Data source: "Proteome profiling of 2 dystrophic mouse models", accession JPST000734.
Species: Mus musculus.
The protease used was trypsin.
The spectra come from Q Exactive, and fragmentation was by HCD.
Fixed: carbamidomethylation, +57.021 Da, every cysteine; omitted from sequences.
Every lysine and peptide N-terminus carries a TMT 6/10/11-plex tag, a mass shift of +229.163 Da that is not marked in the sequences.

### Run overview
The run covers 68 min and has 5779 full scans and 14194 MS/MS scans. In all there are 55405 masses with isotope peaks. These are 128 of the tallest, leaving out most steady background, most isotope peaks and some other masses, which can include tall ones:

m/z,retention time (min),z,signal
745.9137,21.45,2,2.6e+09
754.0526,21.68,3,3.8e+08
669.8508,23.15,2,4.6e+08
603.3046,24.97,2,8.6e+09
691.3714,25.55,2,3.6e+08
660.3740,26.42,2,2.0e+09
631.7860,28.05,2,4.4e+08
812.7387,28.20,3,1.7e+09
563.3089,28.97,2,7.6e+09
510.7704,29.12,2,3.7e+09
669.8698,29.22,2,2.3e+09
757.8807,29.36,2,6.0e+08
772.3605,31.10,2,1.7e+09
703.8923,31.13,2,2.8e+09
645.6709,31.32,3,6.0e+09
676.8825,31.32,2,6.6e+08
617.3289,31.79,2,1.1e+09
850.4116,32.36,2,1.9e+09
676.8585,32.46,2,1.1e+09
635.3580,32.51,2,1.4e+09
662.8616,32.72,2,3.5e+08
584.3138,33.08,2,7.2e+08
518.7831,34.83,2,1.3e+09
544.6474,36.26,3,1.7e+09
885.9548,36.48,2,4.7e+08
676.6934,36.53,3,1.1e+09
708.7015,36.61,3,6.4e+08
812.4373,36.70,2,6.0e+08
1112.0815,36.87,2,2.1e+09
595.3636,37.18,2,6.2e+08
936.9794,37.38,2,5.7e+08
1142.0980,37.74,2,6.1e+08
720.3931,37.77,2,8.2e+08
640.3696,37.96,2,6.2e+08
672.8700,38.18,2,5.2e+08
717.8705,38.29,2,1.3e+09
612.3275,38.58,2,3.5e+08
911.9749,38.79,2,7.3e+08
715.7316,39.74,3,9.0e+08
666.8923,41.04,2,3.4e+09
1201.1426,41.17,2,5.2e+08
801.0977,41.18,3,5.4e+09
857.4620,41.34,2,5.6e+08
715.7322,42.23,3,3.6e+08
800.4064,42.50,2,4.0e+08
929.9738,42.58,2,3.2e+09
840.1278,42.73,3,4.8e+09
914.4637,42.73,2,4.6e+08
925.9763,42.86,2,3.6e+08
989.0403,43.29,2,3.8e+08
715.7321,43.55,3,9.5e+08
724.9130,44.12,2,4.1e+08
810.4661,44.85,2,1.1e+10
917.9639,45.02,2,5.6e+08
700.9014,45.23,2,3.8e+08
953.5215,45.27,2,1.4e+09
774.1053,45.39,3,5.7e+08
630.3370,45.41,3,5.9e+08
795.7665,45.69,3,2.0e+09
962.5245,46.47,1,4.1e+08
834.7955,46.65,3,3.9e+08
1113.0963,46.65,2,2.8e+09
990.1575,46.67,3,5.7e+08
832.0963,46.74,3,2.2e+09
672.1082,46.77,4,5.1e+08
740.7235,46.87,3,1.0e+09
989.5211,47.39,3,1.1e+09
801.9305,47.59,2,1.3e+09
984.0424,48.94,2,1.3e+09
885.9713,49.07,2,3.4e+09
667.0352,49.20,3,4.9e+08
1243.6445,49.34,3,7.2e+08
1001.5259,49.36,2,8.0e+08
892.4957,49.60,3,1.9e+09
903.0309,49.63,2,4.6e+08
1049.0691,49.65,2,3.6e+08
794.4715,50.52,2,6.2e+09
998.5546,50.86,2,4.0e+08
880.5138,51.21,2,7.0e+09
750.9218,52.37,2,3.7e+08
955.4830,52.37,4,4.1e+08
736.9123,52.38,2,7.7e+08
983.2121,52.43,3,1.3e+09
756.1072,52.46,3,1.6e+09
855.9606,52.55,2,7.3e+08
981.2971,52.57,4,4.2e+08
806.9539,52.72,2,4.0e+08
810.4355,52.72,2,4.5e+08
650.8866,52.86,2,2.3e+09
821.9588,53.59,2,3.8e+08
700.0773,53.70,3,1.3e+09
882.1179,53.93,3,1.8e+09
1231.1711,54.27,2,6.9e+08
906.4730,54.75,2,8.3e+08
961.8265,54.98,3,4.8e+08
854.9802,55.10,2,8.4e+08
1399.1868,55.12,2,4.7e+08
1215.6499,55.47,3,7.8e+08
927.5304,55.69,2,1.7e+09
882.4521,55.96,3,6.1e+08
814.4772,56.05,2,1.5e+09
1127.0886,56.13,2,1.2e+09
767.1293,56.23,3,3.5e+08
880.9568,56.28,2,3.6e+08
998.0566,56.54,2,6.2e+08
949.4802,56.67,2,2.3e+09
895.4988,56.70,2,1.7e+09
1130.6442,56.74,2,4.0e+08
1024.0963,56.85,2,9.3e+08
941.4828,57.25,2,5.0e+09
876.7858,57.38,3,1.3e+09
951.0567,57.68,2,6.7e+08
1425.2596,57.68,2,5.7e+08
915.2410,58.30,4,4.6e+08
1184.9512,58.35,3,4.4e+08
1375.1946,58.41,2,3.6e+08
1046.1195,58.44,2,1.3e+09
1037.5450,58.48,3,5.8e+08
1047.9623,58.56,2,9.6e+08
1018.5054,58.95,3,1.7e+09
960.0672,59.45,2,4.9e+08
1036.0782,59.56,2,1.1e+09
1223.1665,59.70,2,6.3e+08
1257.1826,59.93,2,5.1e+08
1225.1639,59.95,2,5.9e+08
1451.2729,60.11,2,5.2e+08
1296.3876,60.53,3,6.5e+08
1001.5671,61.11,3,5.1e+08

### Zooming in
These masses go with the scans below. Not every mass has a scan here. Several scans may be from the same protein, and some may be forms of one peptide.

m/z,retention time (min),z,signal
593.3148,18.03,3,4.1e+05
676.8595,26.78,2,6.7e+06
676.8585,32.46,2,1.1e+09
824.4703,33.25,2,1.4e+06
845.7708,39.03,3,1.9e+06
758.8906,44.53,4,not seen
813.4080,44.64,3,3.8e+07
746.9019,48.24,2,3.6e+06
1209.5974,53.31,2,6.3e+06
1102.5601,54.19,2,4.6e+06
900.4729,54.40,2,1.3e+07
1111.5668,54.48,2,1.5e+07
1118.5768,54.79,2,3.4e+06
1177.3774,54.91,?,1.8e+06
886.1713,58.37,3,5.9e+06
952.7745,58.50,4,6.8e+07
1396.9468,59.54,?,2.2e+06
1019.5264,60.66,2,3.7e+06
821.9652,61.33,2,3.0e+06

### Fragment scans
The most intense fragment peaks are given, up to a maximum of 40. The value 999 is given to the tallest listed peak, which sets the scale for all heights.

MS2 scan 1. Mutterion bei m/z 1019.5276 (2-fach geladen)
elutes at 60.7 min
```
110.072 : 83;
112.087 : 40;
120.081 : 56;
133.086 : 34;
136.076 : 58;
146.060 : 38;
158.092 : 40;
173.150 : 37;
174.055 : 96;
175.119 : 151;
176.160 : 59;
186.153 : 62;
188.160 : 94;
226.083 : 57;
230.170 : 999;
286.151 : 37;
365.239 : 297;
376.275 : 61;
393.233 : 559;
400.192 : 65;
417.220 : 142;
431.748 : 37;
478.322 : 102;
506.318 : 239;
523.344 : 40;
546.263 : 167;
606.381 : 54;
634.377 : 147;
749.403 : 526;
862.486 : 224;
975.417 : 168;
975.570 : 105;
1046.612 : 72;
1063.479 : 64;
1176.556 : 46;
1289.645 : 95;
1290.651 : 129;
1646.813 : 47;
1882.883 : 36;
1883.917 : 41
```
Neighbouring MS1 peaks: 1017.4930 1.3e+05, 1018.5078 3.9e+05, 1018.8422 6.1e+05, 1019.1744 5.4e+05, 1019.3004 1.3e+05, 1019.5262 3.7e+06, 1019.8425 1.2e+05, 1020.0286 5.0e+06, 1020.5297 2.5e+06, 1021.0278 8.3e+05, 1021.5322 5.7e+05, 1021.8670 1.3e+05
Marked peaks: 230.170 = tag ion | 393.233 = b1 | 749.403 = b4 | 365.239 = a1 | 506.318 = b2 | 862.486 = b5 | 975.417 = y7-17 | 546.263 = y4 | 175.119 = y1 | 634.377 = b3 | 417.220 = y3 | 1290.651 = y10+i | 975.570 = b6 | 478.322 = a2 | 1289.645 = y10 | 1046.612 = b7 | 400.192 = y3-17 | 1063.479 = y8 | 136.076 = immonium Y | 606.381 = a3 | 1176.556 = y9 | 158.092 = y1-17 | 112.087 = immonium R-17 | 286.151 = y2-17
First choice: YLQDLLAW[Dioxidation]VEENQR
Certainty: 0.85
Could also be: none found
Protein: Plectin (Plec, Q9QXS1)

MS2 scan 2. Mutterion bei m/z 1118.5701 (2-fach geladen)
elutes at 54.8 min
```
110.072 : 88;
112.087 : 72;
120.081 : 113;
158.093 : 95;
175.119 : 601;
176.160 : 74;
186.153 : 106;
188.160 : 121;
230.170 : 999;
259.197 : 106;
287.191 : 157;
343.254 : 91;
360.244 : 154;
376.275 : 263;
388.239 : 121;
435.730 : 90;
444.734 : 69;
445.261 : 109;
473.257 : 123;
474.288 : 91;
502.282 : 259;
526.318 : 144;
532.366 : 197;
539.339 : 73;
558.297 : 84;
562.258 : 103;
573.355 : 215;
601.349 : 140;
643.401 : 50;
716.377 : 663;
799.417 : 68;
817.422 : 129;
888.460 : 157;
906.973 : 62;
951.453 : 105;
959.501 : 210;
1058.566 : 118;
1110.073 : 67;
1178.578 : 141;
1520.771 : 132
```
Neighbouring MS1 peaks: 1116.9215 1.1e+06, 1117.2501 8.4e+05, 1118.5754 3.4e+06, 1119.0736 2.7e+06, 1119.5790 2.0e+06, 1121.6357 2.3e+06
Marked peaks: nothing assigned
First choice: unidentified

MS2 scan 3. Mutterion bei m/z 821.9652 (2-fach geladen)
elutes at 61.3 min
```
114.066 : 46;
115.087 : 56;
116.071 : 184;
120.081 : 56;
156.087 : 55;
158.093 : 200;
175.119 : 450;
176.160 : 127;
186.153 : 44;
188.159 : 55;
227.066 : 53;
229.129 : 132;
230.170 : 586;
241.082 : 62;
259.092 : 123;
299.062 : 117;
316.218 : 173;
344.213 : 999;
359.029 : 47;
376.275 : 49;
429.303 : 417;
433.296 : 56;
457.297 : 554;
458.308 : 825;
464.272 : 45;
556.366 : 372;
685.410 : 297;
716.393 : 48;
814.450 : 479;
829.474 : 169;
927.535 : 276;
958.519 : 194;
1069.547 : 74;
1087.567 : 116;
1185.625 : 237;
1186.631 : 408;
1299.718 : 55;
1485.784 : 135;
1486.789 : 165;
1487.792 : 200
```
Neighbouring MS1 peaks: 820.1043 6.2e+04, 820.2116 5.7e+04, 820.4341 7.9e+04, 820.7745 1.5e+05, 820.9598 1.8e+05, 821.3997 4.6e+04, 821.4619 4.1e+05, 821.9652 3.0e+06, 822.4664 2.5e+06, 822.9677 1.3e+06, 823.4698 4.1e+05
Marked peaks: 344.213 = b1 | 458.308 = y4 | 230.170 = tag ion | 457.297 = b2 | 814.450 = b5 | 175.119 = y1 | 429.303 = a2 | 1186.631 = y10 | 556.366 = b3 | 685.410 = b4 | 927.535 = b6 | 1185.625 = b8 | 158.093 = y1-17 | 958.519 = y8 | 316.218 = a1 | 829.474 = y7 | 229.129 = y2-17 | 259.092 = int EE | 1087.567 = y9 | 1069.547 = y9-18 | 241.082 = int EE-18 | 1299.718 = y11 | 716.393 = y6
First choice: NIVEEIE[Methyl]DLVAR
Certainty: 0.75
Could also be: NIVEEIED[Methyl]LVAR, probability 0.15
Protein: Dolichyl-diphosphooligosaccharide--protein glycosyltransferase subunit 2 (Rpn2, Q9DBG6)

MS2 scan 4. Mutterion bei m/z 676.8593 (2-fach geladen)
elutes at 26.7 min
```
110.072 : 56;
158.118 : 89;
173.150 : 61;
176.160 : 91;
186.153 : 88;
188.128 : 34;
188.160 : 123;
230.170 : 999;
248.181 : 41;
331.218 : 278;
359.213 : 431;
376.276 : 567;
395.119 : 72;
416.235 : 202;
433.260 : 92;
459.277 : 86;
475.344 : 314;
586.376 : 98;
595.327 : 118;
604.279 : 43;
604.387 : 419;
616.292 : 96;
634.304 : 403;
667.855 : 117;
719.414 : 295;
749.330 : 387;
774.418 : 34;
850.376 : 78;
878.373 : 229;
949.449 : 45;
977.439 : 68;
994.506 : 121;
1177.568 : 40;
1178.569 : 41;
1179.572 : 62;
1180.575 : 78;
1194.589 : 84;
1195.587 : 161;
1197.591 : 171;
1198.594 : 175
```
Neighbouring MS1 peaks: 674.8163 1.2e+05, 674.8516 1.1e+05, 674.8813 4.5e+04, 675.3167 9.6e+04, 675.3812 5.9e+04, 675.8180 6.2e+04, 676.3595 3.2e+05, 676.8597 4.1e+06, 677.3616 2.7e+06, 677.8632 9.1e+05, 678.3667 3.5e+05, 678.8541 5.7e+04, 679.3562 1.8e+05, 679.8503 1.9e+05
Marked peaks: 230.170 = tag ion | 376.276 = y1 | 359.213 = b1 | 604.387 = y3 | 749.330 = b4 | 475.344 = y2 | 331.218 = a1 | 878.373 = b5 | 994.506 = y6 | 667.855 = precursor-18^2 | 586.376 = y3-18 | 850.376 = a5 | 977.439 = b6 | 949.449 = a6
First choice: EEM[Oxidation]NEVK
Certainty: 0.40
Could also be: none found
Protein: Chondroitin sulfate N-acetylgalactosaminyltransferase 1 (Csgalnact1, Q8BJQ9), if the peptide is right

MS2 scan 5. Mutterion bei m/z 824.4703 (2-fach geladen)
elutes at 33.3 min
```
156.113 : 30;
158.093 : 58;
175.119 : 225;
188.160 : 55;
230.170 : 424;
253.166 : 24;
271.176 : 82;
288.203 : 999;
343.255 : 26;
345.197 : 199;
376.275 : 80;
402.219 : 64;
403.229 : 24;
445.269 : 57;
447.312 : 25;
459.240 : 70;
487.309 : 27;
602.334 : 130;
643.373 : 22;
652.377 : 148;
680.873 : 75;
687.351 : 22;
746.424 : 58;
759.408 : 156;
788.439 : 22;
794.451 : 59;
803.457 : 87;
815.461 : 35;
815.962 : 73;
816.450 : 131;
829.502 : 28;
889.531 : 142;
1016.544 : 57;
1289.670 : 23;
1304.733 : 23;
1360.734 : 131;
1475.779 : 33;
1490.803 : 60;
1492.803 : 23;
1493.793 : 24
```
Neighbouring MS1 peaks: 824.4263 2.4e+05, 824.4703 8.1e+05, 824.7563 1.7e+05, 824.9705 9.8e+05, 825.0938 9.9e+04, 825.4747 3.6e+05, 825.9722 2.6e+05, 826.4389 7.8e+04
Marked peaks: nothing assigned
First choice: none found

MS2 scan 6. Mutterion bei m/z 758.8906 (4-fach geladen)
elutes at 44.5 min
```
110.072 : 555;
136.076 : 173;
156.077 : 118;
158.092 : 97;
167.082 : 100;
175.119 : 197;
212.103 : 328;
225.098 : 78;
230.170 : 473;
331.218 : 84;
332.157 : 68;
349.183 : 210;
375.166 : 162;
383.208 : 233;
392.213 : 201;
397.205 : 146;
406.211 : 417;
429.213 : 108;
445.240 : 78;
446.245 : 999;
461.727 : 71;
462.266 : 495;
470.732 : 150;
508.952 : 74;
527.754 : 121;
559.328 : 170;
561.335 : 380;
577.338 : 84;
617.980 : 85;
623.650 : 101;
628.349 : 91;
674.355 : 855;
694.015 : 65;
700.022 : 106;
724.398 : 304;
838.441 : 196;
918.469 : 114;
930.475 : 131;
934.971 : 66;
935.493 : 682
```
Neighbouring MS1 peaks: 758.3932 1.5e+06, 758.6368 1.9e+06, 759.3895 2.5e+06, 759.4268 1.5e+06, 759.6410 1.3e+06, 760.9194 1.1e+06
Marked peaks: 446.245 = b2 | 674.355 = b4 | 935.493 = y8 | 110.072 = immonium H | 462.266 = y4 | 230.170 = tag ion | 406.211 = b5^2 | 561.335 = y5 | 212.103 = int PN | 724.398 = y6 | 349.183 = y3 | 175.119 = y1 | 838.441 = y7 | 136.076 = immonium Y | 559.328 = b3 | 375.166 = int PNY | 470.732 = b6^2 | 397.205 = b5-18^2 | 527.754 = b7^2 | 918.469 = y8-17 | 623.650 = b13^3 | 158.092 = y1-17 | 331.218 = b1 | 445.240 = y4-17 | 508.952 = b9^3 | 461.727 = b6-18^2 | 332.157 = y3-17 | 934.971 = b13^2
First choice: TDLN[Deamidated]HENLKGGDDLDPNYVLSSR via the M+1 peak
Certainty: 0.90
Could also be: none found
Protein: Creatine kinase M-type (Ckm, P07310)

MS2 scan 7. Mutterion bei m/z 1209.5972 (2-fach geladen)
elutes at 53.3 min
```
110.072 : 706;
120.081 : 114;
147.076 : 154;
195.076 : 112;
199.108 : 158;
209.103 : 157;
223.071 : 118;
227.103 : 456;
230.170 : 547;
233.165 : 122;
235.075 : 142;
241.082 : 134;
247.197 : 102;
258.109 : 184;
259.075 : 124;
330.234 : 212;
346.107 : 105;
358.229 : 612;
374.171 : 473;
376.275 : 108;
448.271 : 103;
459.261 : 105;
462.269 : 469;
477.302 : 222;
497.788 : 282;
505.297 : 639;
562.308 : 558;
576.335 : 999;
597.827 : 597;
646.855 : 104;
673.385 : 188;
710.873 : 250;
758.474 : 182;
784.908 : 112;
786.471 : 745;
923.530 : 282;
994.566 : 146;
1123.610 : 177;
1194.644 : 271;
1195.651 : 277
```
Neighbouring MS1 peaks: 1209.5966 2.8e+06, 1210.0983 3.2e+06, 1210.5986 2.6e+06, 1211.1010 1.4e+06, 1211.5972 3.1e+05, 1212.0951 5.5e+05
Marked peaks: 576.335 = b3 | 786.471 = b5 | 110.072 = immonium H | 505.297 = b2 | 358.229 = b1 | 597.827 = b9^2 | 230.170 = tag ion | 374.171 = int PEF | 227.103 = int PE | 923.530 = b6 | 1195.651 = b9+i | 1194.644 = b9 | 710.873 = b11^2 | 477.302 = a2 | 330.234 = a1 | 673.385 = b4 | 258.109 = y2-18 | 758.474 = a5 | 1123.610 = b8 | 199.108 = int PE-28 | 209.103 = int HA | 147.076 = y1 | 994.566 = b7 | 235.075 = int M[Oxidation]S | 120.081 = immonium F
First choice: QFAPIHAEAPEFIEM[Oxidation]SVEQ
Certainty: 0.98
Could also be: none found
Protein: ATP synthase F(1) complex catalytic subunit beta, mitochondrial (Atp5f1b, P56480)

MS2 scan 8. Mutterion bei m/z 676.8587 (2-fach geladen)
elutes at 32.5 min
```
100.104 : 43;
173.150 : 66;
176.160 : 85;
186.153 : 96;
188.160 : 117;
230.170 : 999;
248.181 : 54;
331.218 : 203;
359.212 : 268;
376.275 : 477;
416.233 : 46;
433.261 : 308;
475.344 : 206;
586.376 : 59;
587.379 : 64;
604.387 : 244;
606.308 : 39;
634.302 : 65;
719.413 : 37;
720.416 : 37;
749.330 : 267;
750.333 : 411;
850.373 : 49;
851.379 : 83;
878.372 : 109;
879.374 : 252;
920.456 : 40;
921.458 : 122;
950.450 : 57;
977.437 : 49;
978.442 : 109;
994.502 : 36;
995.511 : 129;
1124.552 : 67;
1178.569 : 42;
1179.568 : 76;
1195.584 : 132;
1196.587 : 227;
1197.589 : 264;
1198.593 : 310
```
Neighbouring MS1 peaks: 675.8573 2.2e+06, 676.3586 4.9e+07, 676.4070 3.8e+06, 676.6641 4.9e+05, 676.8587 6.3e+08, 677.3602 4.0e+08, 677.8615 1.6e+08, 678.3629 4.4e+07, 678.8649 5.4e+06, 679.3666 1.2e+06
Marked peaks: 230.170 = tag ion | 376.275 = y1 | 359.212 = b1 | 749.330 = b4 | 604.387 = y3 | 475.344 = y2 | 331.218 = a1 | 878.372 = b5 | 586.376 = y3-18 | 977.437 = b6 | 850.373 = a5 | 994.502 = y6
First choice: EEM[Oxidation]NEVK
Certainty: 0.45
Could also be: none found
Protein: Chondroitin sulfate N-acetylgalactosaminyltransferase 1 (Csgalnact1, Q8BJQ9), if the peptide is right

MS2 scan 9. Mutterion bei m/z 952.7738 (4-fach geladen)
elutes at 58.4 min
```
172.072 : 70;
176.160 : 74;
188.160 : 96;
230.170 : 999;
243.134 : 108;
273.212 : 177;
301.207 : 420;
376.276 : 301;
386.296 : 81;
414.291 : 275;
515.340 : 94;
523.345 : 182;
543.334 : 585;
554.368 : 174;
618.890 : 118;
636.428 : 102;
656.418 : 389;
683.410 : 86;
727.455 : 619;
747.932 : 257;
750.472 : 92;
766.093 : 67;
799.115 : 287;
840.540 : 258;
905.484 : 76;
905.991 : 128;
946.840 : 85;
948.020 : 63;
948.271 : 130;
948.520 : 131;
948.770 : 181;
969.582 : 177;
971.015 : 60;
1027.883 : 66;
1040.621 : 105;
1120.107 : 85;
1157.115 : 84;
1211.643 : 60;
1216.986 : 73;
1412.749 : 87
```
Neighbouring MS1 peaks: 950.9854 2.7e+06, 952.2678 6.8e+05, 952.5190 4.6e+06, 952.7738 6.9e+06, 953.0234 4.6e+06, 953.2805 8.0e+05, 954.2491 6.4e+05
Marked peaks: 230.170 = tag ion | 727.455 = b5 | 543.334 = b3 | 301.207 = b1 | 656.418 = b4 | 376.276 = y1 | 799.115 = y14^3 | 414.291 = b2 | 840.540 = b6 | 747.932 = y8^2 | 523.345 = y2 | 948.770 = precursor-17^4+2i | 969.582 = b7 | 273.212 = a1 | 554.368 = y5^2 | 948.520 = precursor-17^4+i | 948.271 = precursor-17^4 | 905.991 = y11^2+i | 618.890 = y6^2 | 243.134 = int LE | 1040.621 = b8 | 636.428 = y3 | 515.340 = a3 | 750.472 = y4 | 1412.749 = b12 | 683.410 = y7^2 | 946.840 = y19^3 | 1157.115 = b18^2 | 386.296 = a2 | 905.484 = y11^2 | 766.093 = y13^3 | 948.020 = precursor-18^4
First choice: ALELAIEAGAEDVKEAEDEEEKNLFK via the M+1 peak
Certainty: 0.90
Could also be: none found
Protein: Translational activator of cytochrome c oxidase 1 (Taco1, Q8K0Z7)

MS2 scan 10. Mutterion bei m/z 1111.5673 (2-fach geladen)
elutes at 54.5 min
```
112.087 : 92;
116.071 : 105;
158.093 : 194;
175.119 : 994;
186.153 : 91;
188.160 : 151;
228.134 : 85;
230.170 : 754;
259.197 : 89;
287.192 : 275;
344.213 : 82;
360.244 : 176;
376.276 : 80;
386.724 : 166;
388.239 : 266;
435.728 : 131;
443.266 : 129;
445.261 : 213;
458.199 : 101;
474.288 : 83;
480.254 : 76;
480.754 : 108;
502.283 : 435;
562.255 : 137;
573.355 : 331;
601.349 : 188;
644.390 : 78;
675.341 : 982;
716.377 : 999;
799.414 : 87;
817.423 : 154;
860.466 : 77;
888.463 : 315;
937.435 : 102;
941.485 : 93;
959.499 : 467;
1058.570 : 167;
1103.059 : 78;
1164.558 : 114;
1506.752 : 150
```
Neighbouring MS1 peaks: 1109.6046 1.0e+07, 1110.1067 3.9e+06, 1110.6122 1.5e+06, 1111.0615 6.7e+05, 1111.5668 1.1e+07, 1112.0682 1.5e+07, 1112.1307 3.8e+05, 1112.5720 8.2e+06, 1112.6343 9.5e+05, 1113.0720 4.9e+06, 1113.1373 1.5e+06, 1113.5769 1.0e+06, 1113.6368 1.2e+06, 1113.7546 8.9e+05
Marked peaks: 716.377 = b6 | 175.119 = y1 | 675.341 = y6 | 230.170 = tag ion | 959.499 = b9 | 502.283 = b4 | 573.355 = a5 | 888.463 = b8 | 287.192 = b1 | 388.239 = b2 | 445.261 = b3 | 158.093 = y1-17 | 601.349 = b5 | 360.244 = a2 | 1058.570 = b10 | 817.423 = b7 | 1506.752 = y15 | 562.255 = y5 | 1164.558 = y11 | 937.435 = y8 | 458.199 = y4-17 | 941.485 = b9-18 | 112.087 = immonium R-17 | 259.197 = a1 | 799.414 = b7-18 | 228.134 = int AVG | 474.288 = a4 | 1103.059 = precursor-17^2 | 860.466 = a8
First choice: GTGGVDTAAVGAVFDISNADR
Certainty: 0.99
Could also be: none found
Protein: Creatine kinase M-type (Ckm, P07310)

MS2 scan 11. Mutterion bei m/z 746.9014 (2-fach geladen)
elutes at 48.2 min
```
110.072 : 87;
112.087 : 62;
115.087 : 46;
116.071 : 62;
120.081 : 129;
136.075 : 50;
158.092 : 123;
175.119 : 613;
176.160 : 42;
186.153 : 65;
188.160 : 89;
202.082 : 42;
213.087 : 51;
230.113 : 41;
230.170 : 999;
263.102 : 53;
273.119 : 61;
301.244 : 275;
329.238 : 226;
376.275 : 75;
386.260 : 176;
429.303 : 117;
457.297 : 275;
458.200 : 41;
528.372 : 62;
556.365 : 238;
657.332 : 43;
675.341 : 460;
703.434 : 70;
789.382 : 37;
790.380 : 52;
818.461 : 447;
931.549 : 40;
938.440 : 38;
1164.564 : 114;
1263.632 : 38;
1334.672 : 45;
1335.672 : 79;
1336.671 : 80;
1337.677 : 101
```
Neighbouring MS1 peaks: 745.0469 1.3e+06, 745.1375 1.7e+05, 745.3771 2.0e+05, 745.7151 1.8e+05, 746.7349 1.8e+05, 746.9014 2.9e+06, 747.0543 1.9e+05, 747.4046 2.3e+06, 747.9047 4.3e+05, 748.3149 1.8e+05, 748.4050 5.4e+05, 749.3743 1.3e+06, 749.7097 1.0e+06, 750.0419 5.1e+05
Compared with scan 10, the neutral mass is about 729.33 Da lighter. Recurring here: that scan's y1, y6 and y11. Shifted by that mass: scan 10's b10 to 329.238 (b1 here).
Marked peaks: 230.170 = tag ion | 175.119 = y1 | 675.341 = y6 | 818.461 = b6 | 457.297 = b3 | 301.244 = a1 | 556.365 = b4 | 329.238 = b1 | 386.260 = b2 | 120.081 = immonium F | 158.092 = y1-17 | 429.303 = a3 | 1164.564 = y11 | 703.434 = b5 | 528.372 = a4 | 112.087 = immonium R-17 | 273.119 = y2-17 | 263.102 = int FD | 657.332 = y6-18 | 202.082 = int SN | 458.200 = y4-17 | 931.549 = b7
First choice: VGAVFDISNADR
Certainty: 0.99
Could also be: none found
Protein: Creatine kinase M-type (Ckm, P07310)

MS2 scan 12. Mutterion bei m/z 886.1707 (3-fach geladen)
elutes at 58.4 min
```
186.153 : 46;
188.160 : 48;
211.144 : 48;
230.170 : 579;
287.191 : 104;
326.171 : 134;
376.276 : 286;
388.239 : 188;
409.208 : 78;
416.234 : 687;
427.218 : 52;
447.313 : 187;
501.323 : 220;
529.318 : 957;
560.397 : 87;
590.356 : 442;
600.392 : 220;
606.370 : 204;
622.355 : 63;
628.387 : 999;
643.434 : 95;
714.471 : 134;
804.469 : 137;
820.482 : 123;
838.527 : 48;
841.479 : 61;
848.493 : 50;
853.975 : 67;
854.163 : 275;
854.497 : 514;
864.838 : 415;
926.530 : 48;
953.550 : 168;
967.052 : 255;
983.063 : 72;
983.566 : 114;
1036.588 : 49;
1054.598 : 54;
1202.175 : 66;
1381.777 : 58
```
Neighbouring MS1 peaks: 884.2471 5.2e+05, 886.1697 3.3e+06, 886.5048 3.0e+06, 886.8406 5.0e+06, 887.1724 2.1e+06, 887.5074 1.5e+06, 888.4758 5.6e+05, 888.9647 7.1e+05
Marked peaks: 628.387 = b4 | 529.318 = b3 | 416.234 = b2 | 230.170 = tag ion | 864.838 = precursor-64^3 | 376.276 = y1 | 600.392 = a4 | 501.323 = a3 | 388.239 = a2 | 447.313 = y2 | 953.550 = b7 | 326.171 = int PLD | 287.191 = b1 | 560.397 = y3 | 841.479 = y6-18 | 1381.777 = b11 | 1054.598 = b8 | 427.218 = int PLDT | 1036.588 = b8-18 | 211.144 = int PL | 838.527 = b6
First choice: GELVPLDTVLDM[Oxidation]LRD[Dehydrated]AMLAK
Certainty: 0.40
Could also be: GELVPLDTVLDMLRD[Dehydrated]AM[Oxidation]LAK, probability 0.40
Protein: Adenylate kinase isoenzyme 1 (Ak1, Q9R0Y5), if the peptide is right

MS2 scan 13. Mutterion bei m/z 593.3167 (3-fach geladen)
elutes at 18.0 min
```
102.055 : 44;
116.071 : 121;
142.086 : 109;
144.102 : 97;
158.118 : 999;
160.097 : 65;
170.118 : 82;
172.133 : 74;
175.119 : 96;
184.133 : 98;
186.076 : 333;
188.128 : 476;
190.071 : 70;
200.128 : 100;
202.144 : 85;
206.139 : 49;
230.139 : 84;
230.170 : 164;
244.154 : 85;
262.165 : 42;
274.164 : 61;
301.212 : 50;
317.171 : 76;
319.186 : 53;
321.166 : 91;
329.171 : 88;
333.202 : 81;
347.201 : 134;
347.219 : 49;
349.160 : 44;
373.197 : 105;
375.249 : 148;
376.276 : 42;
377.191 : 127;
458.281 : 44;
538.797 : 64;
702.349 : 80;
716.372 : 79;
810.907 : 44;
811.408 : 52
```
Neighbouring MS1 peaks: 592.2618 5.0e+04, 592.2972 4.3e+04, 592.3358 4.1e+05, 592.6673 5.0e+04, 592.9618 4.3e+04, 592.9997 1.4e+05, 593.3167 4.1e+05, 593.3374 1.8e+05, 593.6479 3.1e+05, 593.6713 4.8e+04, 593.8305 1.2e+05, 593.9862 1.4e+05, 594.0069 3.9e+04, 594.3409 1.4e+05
Marked peaks: 230.170 = tag ion | 347.201 = y3 | 175.119 = y1 | 702.349 = b4 | 716.372 = b8^2 | 538.797 = y7^2 | 102.055 = immonium E | 458.281 = b2
First choice: VEEDQKEDATR
Certainty: 0.90
Could also be: none found
Protein: DnaJ homolog subfamily C member 9 (Dnajc9, Q91WN1)

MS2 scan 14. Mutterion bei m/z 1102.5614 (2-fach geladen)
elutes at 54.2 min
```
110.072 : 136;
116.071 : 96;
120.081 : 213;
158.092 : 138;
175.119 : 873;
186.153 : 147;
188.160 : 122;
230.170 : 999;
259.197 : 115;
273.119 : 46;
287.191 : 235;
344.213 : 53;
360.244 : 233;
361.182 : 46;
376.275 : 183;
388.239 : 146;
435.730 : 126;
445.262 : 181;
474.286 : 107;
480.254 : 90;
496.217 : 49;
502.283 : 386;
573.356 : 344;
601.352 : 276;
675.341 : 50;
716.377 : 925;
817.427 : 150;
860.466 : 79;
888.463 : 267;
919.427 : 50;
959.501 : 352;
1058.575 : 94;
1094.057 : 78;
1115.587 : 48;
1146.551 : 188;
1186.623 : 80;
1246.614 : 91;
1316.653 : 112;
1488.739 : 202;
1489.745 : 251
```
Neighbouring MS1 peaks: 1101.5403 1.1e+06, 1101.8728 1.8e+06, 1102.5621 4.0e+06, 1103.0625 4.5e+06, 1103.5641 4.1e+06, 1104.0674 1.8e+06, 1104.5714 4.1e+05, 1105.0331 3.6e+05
Relative to scan 10, the neutral mass is about 18.01 Da lighter. Recurring here: scan 10's b5, b6, b7, b8, b9, b10, y1 and y6. Moved by the same mass: scan 10's y8 to 919.427, y11 to 1146.551, y15 to 1488.739.
Marked peaks: 230.170 = tag ion | 716.377 = b6 | 175.119 = y1 | 502.283 = b4 | 959.501 = b9 | 573.356 = a5 | 601.352 = b5 | 888.463 = b8 | 1489.745 = y15+i | 287.191 = b1 | 360.244 = a2 | 120.081 = immonium F | 1488.739 = y15 | 1146.551 = y11 | 445.262 = b3 | 817.427 = b7 | 388.239 = b2 | 158.092 = y1-17 | 259.197 = a1 | 1316.653 = y13 | 474.286 = a4 | 1058.575 = b10 | 1186.623 = b12 | 860.466 = a8 | 1094.057 = precursor-17^2 | 675.341 = y6 | 919.427 = y8 | 1115.587 = b11 | 273.119 = y2-17 | 361.182 = y3
First choice: GTGGVDTAAVGAVFD[Dehydrated]ISNADR
Certainty: 0.85
Could also be: none found
Protein: Creatine kinase M-type (Ckm, P07310)

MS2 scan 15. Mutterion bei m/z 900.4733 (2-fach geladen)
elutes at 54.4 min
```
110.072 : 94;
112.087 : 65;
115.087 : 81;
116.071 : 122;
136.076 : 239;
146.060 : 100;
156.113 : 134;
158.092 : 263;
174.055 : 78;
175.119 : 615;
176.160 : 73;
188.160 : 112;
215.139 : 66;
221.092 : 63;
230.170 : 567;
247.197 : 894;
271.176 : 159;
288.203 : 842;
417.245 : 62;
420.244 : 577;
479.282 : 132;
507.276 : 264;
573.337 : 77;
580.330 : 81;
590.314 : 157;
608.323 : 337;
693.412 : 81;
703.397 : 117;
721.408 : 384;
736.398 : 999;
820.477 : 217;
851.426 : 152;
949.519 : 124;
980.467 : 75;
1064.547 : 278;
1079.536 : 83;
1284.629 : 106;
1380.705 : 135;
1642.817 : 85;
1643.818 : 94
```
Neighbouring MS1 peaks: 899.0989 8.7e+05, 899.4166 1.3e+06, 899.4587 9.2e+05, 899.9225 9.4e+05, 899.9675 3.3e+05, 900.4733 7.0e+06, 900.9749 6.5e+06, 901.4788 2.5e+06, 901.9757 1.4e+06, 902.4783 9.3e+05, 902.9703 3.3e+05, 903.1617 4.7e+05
Marked peaks: 736.398 = y6 | 288.203 = y2 | 175.119 = y1 | 420.244 = b1 | 230.170 = tag ion | 721.408 = b4 | 608.323 = b3 | 1064.547 = b7 | 507.276 = b2 | 158.092 = y1-17 | 136.076 = immonium Y | 820.477 = b5 | 271.176 = y2-17 | 590.314 = b3-18 | 851.426 = y7 | 1380.705 = y12 | 479.282 = a2 | 949.519 = b6 | 703.397 = b4-18 | 1284.629 = b9 | 1079.536 = y9 | 693.412 = a4 | 580.330 = a3 | 573.337 = y5 | 980.467 = y8 | 215.139 = int TL | 112.087 = immonium R-17 | 221.092 = int YG | 417.245 = y3
First choice: W[Trp->Kynurenin]STLVEDYGVELR
Certainty: 0.90
Could also be: none found
Protein: 26S proteasome non-ATPase regulatory subunit 12 (Psmd12, Q9D8W5)

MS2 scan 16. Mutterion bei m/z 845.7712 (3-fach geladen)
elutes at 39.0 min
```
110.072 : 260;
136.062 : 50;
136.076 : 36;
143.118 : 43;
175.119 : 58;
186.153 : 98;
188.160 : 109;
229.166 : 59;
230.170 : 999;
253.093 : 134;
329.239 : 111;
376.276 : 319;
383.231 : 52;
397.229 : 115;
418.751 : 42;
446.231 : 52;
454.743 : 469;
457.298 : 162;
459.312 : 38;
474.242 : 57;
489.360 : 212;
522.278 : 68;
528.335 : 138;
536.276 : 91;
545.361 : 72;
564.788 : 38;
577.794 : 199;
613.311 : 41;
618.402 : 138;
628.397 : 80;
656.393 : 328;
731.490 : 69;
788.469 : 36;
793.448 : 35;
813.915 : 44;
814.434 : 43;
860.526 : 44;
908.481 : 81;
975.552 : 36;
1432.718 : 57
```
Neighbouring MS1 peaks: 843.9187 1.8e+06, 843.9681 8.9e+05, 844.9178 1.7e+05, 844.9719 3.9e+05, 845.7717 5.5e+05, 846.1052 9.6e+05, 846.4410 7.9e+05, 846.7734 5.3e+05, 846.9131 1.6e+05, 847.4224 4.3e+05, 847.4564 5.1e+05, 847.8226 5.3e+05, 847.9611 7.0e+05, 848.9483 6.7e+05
Marked peaks: 230.170 = tag ion | 454.743 = b6^2 | 656.393 = b4 | 376.276 = y1 | 110.072 = immonium H | 489.360 = y2 | 577.794 = b8-18^2 | 457.298 = b2 | 528.335 = b3 | 618.402 = y3 | 253.093 = int HD | 397.229 = b5^2 | 329.239 = b1 | 536.276 = b7^2 | 908.481 = b6 | 628.397 = a4 | 731.490 = y4 | 446.231 = b6-17^2 | 860.526 = y5 | 613.311 = b9-18^2 | 136.076 = immonium Y | 975.552 = y6 | 793.448 = b5
First choice: VQAQHDYTATDTDELQ[Deamidated]LK
Certainty: 0.99
Could also be: none found
Protein: Myc box-dependent-interacting protein 1 (Bin1, O08539)

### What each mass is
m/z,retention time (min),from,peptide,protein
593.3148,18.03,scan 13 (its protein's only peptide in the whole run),VEEDQKEDATR,Dnajc9 (rests on one peptide)
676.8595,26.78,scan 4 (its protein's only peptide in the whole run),EEM[Oxidation]NEVK (only a guess),"Csgalnact1, if the peptide is right (rests on one peptide)"
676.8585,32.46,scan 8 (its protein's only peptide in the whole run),EEM[Oxidation]NEVK (only a guess),"Csgalnact1, if the peptide is right (rests on one peptide)"
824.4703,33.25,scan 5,unknown,-
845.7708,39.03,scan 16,VQAQHDYTATDTDELQ[Deamidated]LK,Bin1
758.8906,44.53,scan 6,TDLN[Deamidated]HENLKGGDDLDPNYVLSSR via the M+1 peak,Ckm
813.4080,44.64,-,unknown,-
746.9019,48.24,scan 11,VGAVFDISNADR,Ckm
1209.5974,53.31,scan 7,QFAPIHAEAPEFIEM[Oxidation]SVEQ,Atp5f1b
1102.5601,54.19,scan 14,GTGGVDTAAVGAVFD[Dehydrated]ISNADR,Ckm
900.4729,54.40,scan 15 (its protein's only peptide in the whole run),W[Trp->Kynurenin]STLVEDYGVELR,Psmd12 (rests on one peptide)
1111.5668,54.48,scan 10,GTGGVDTAAVGAVFDISNADR,Ckm
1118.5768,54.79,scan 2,unknown,-
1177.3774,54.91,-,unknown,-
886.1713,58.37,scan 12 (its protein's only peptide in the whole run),GELVPLDTVLDM[Oxidation]LRD[Dehydrated]AMLAK (only a guess),"Ak1, if the peptide is right (rests on one peptide)"
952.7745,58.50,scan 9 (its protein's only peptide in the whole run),ALELAIEAGAEDVKEAEDEEEKNLFK via the M+1 peak,Taco1 (rests on one peptide)
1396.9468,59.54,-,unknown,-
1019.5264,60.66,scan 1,YLQDLLAW[Dioxidation]VEENQR,Plec
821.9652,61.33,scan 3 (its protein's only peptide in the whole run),NIVEEIE[Methyl]DLVAR (site uncertain),Rpn2 (rests on one peptide)

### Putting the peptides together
- Scans 6, 10, 11 and 14: 3 peptides of Creatine kinase M-type (Ckm, P07310). These scans cover residues 108-130 and 321-341 of its 381 residues.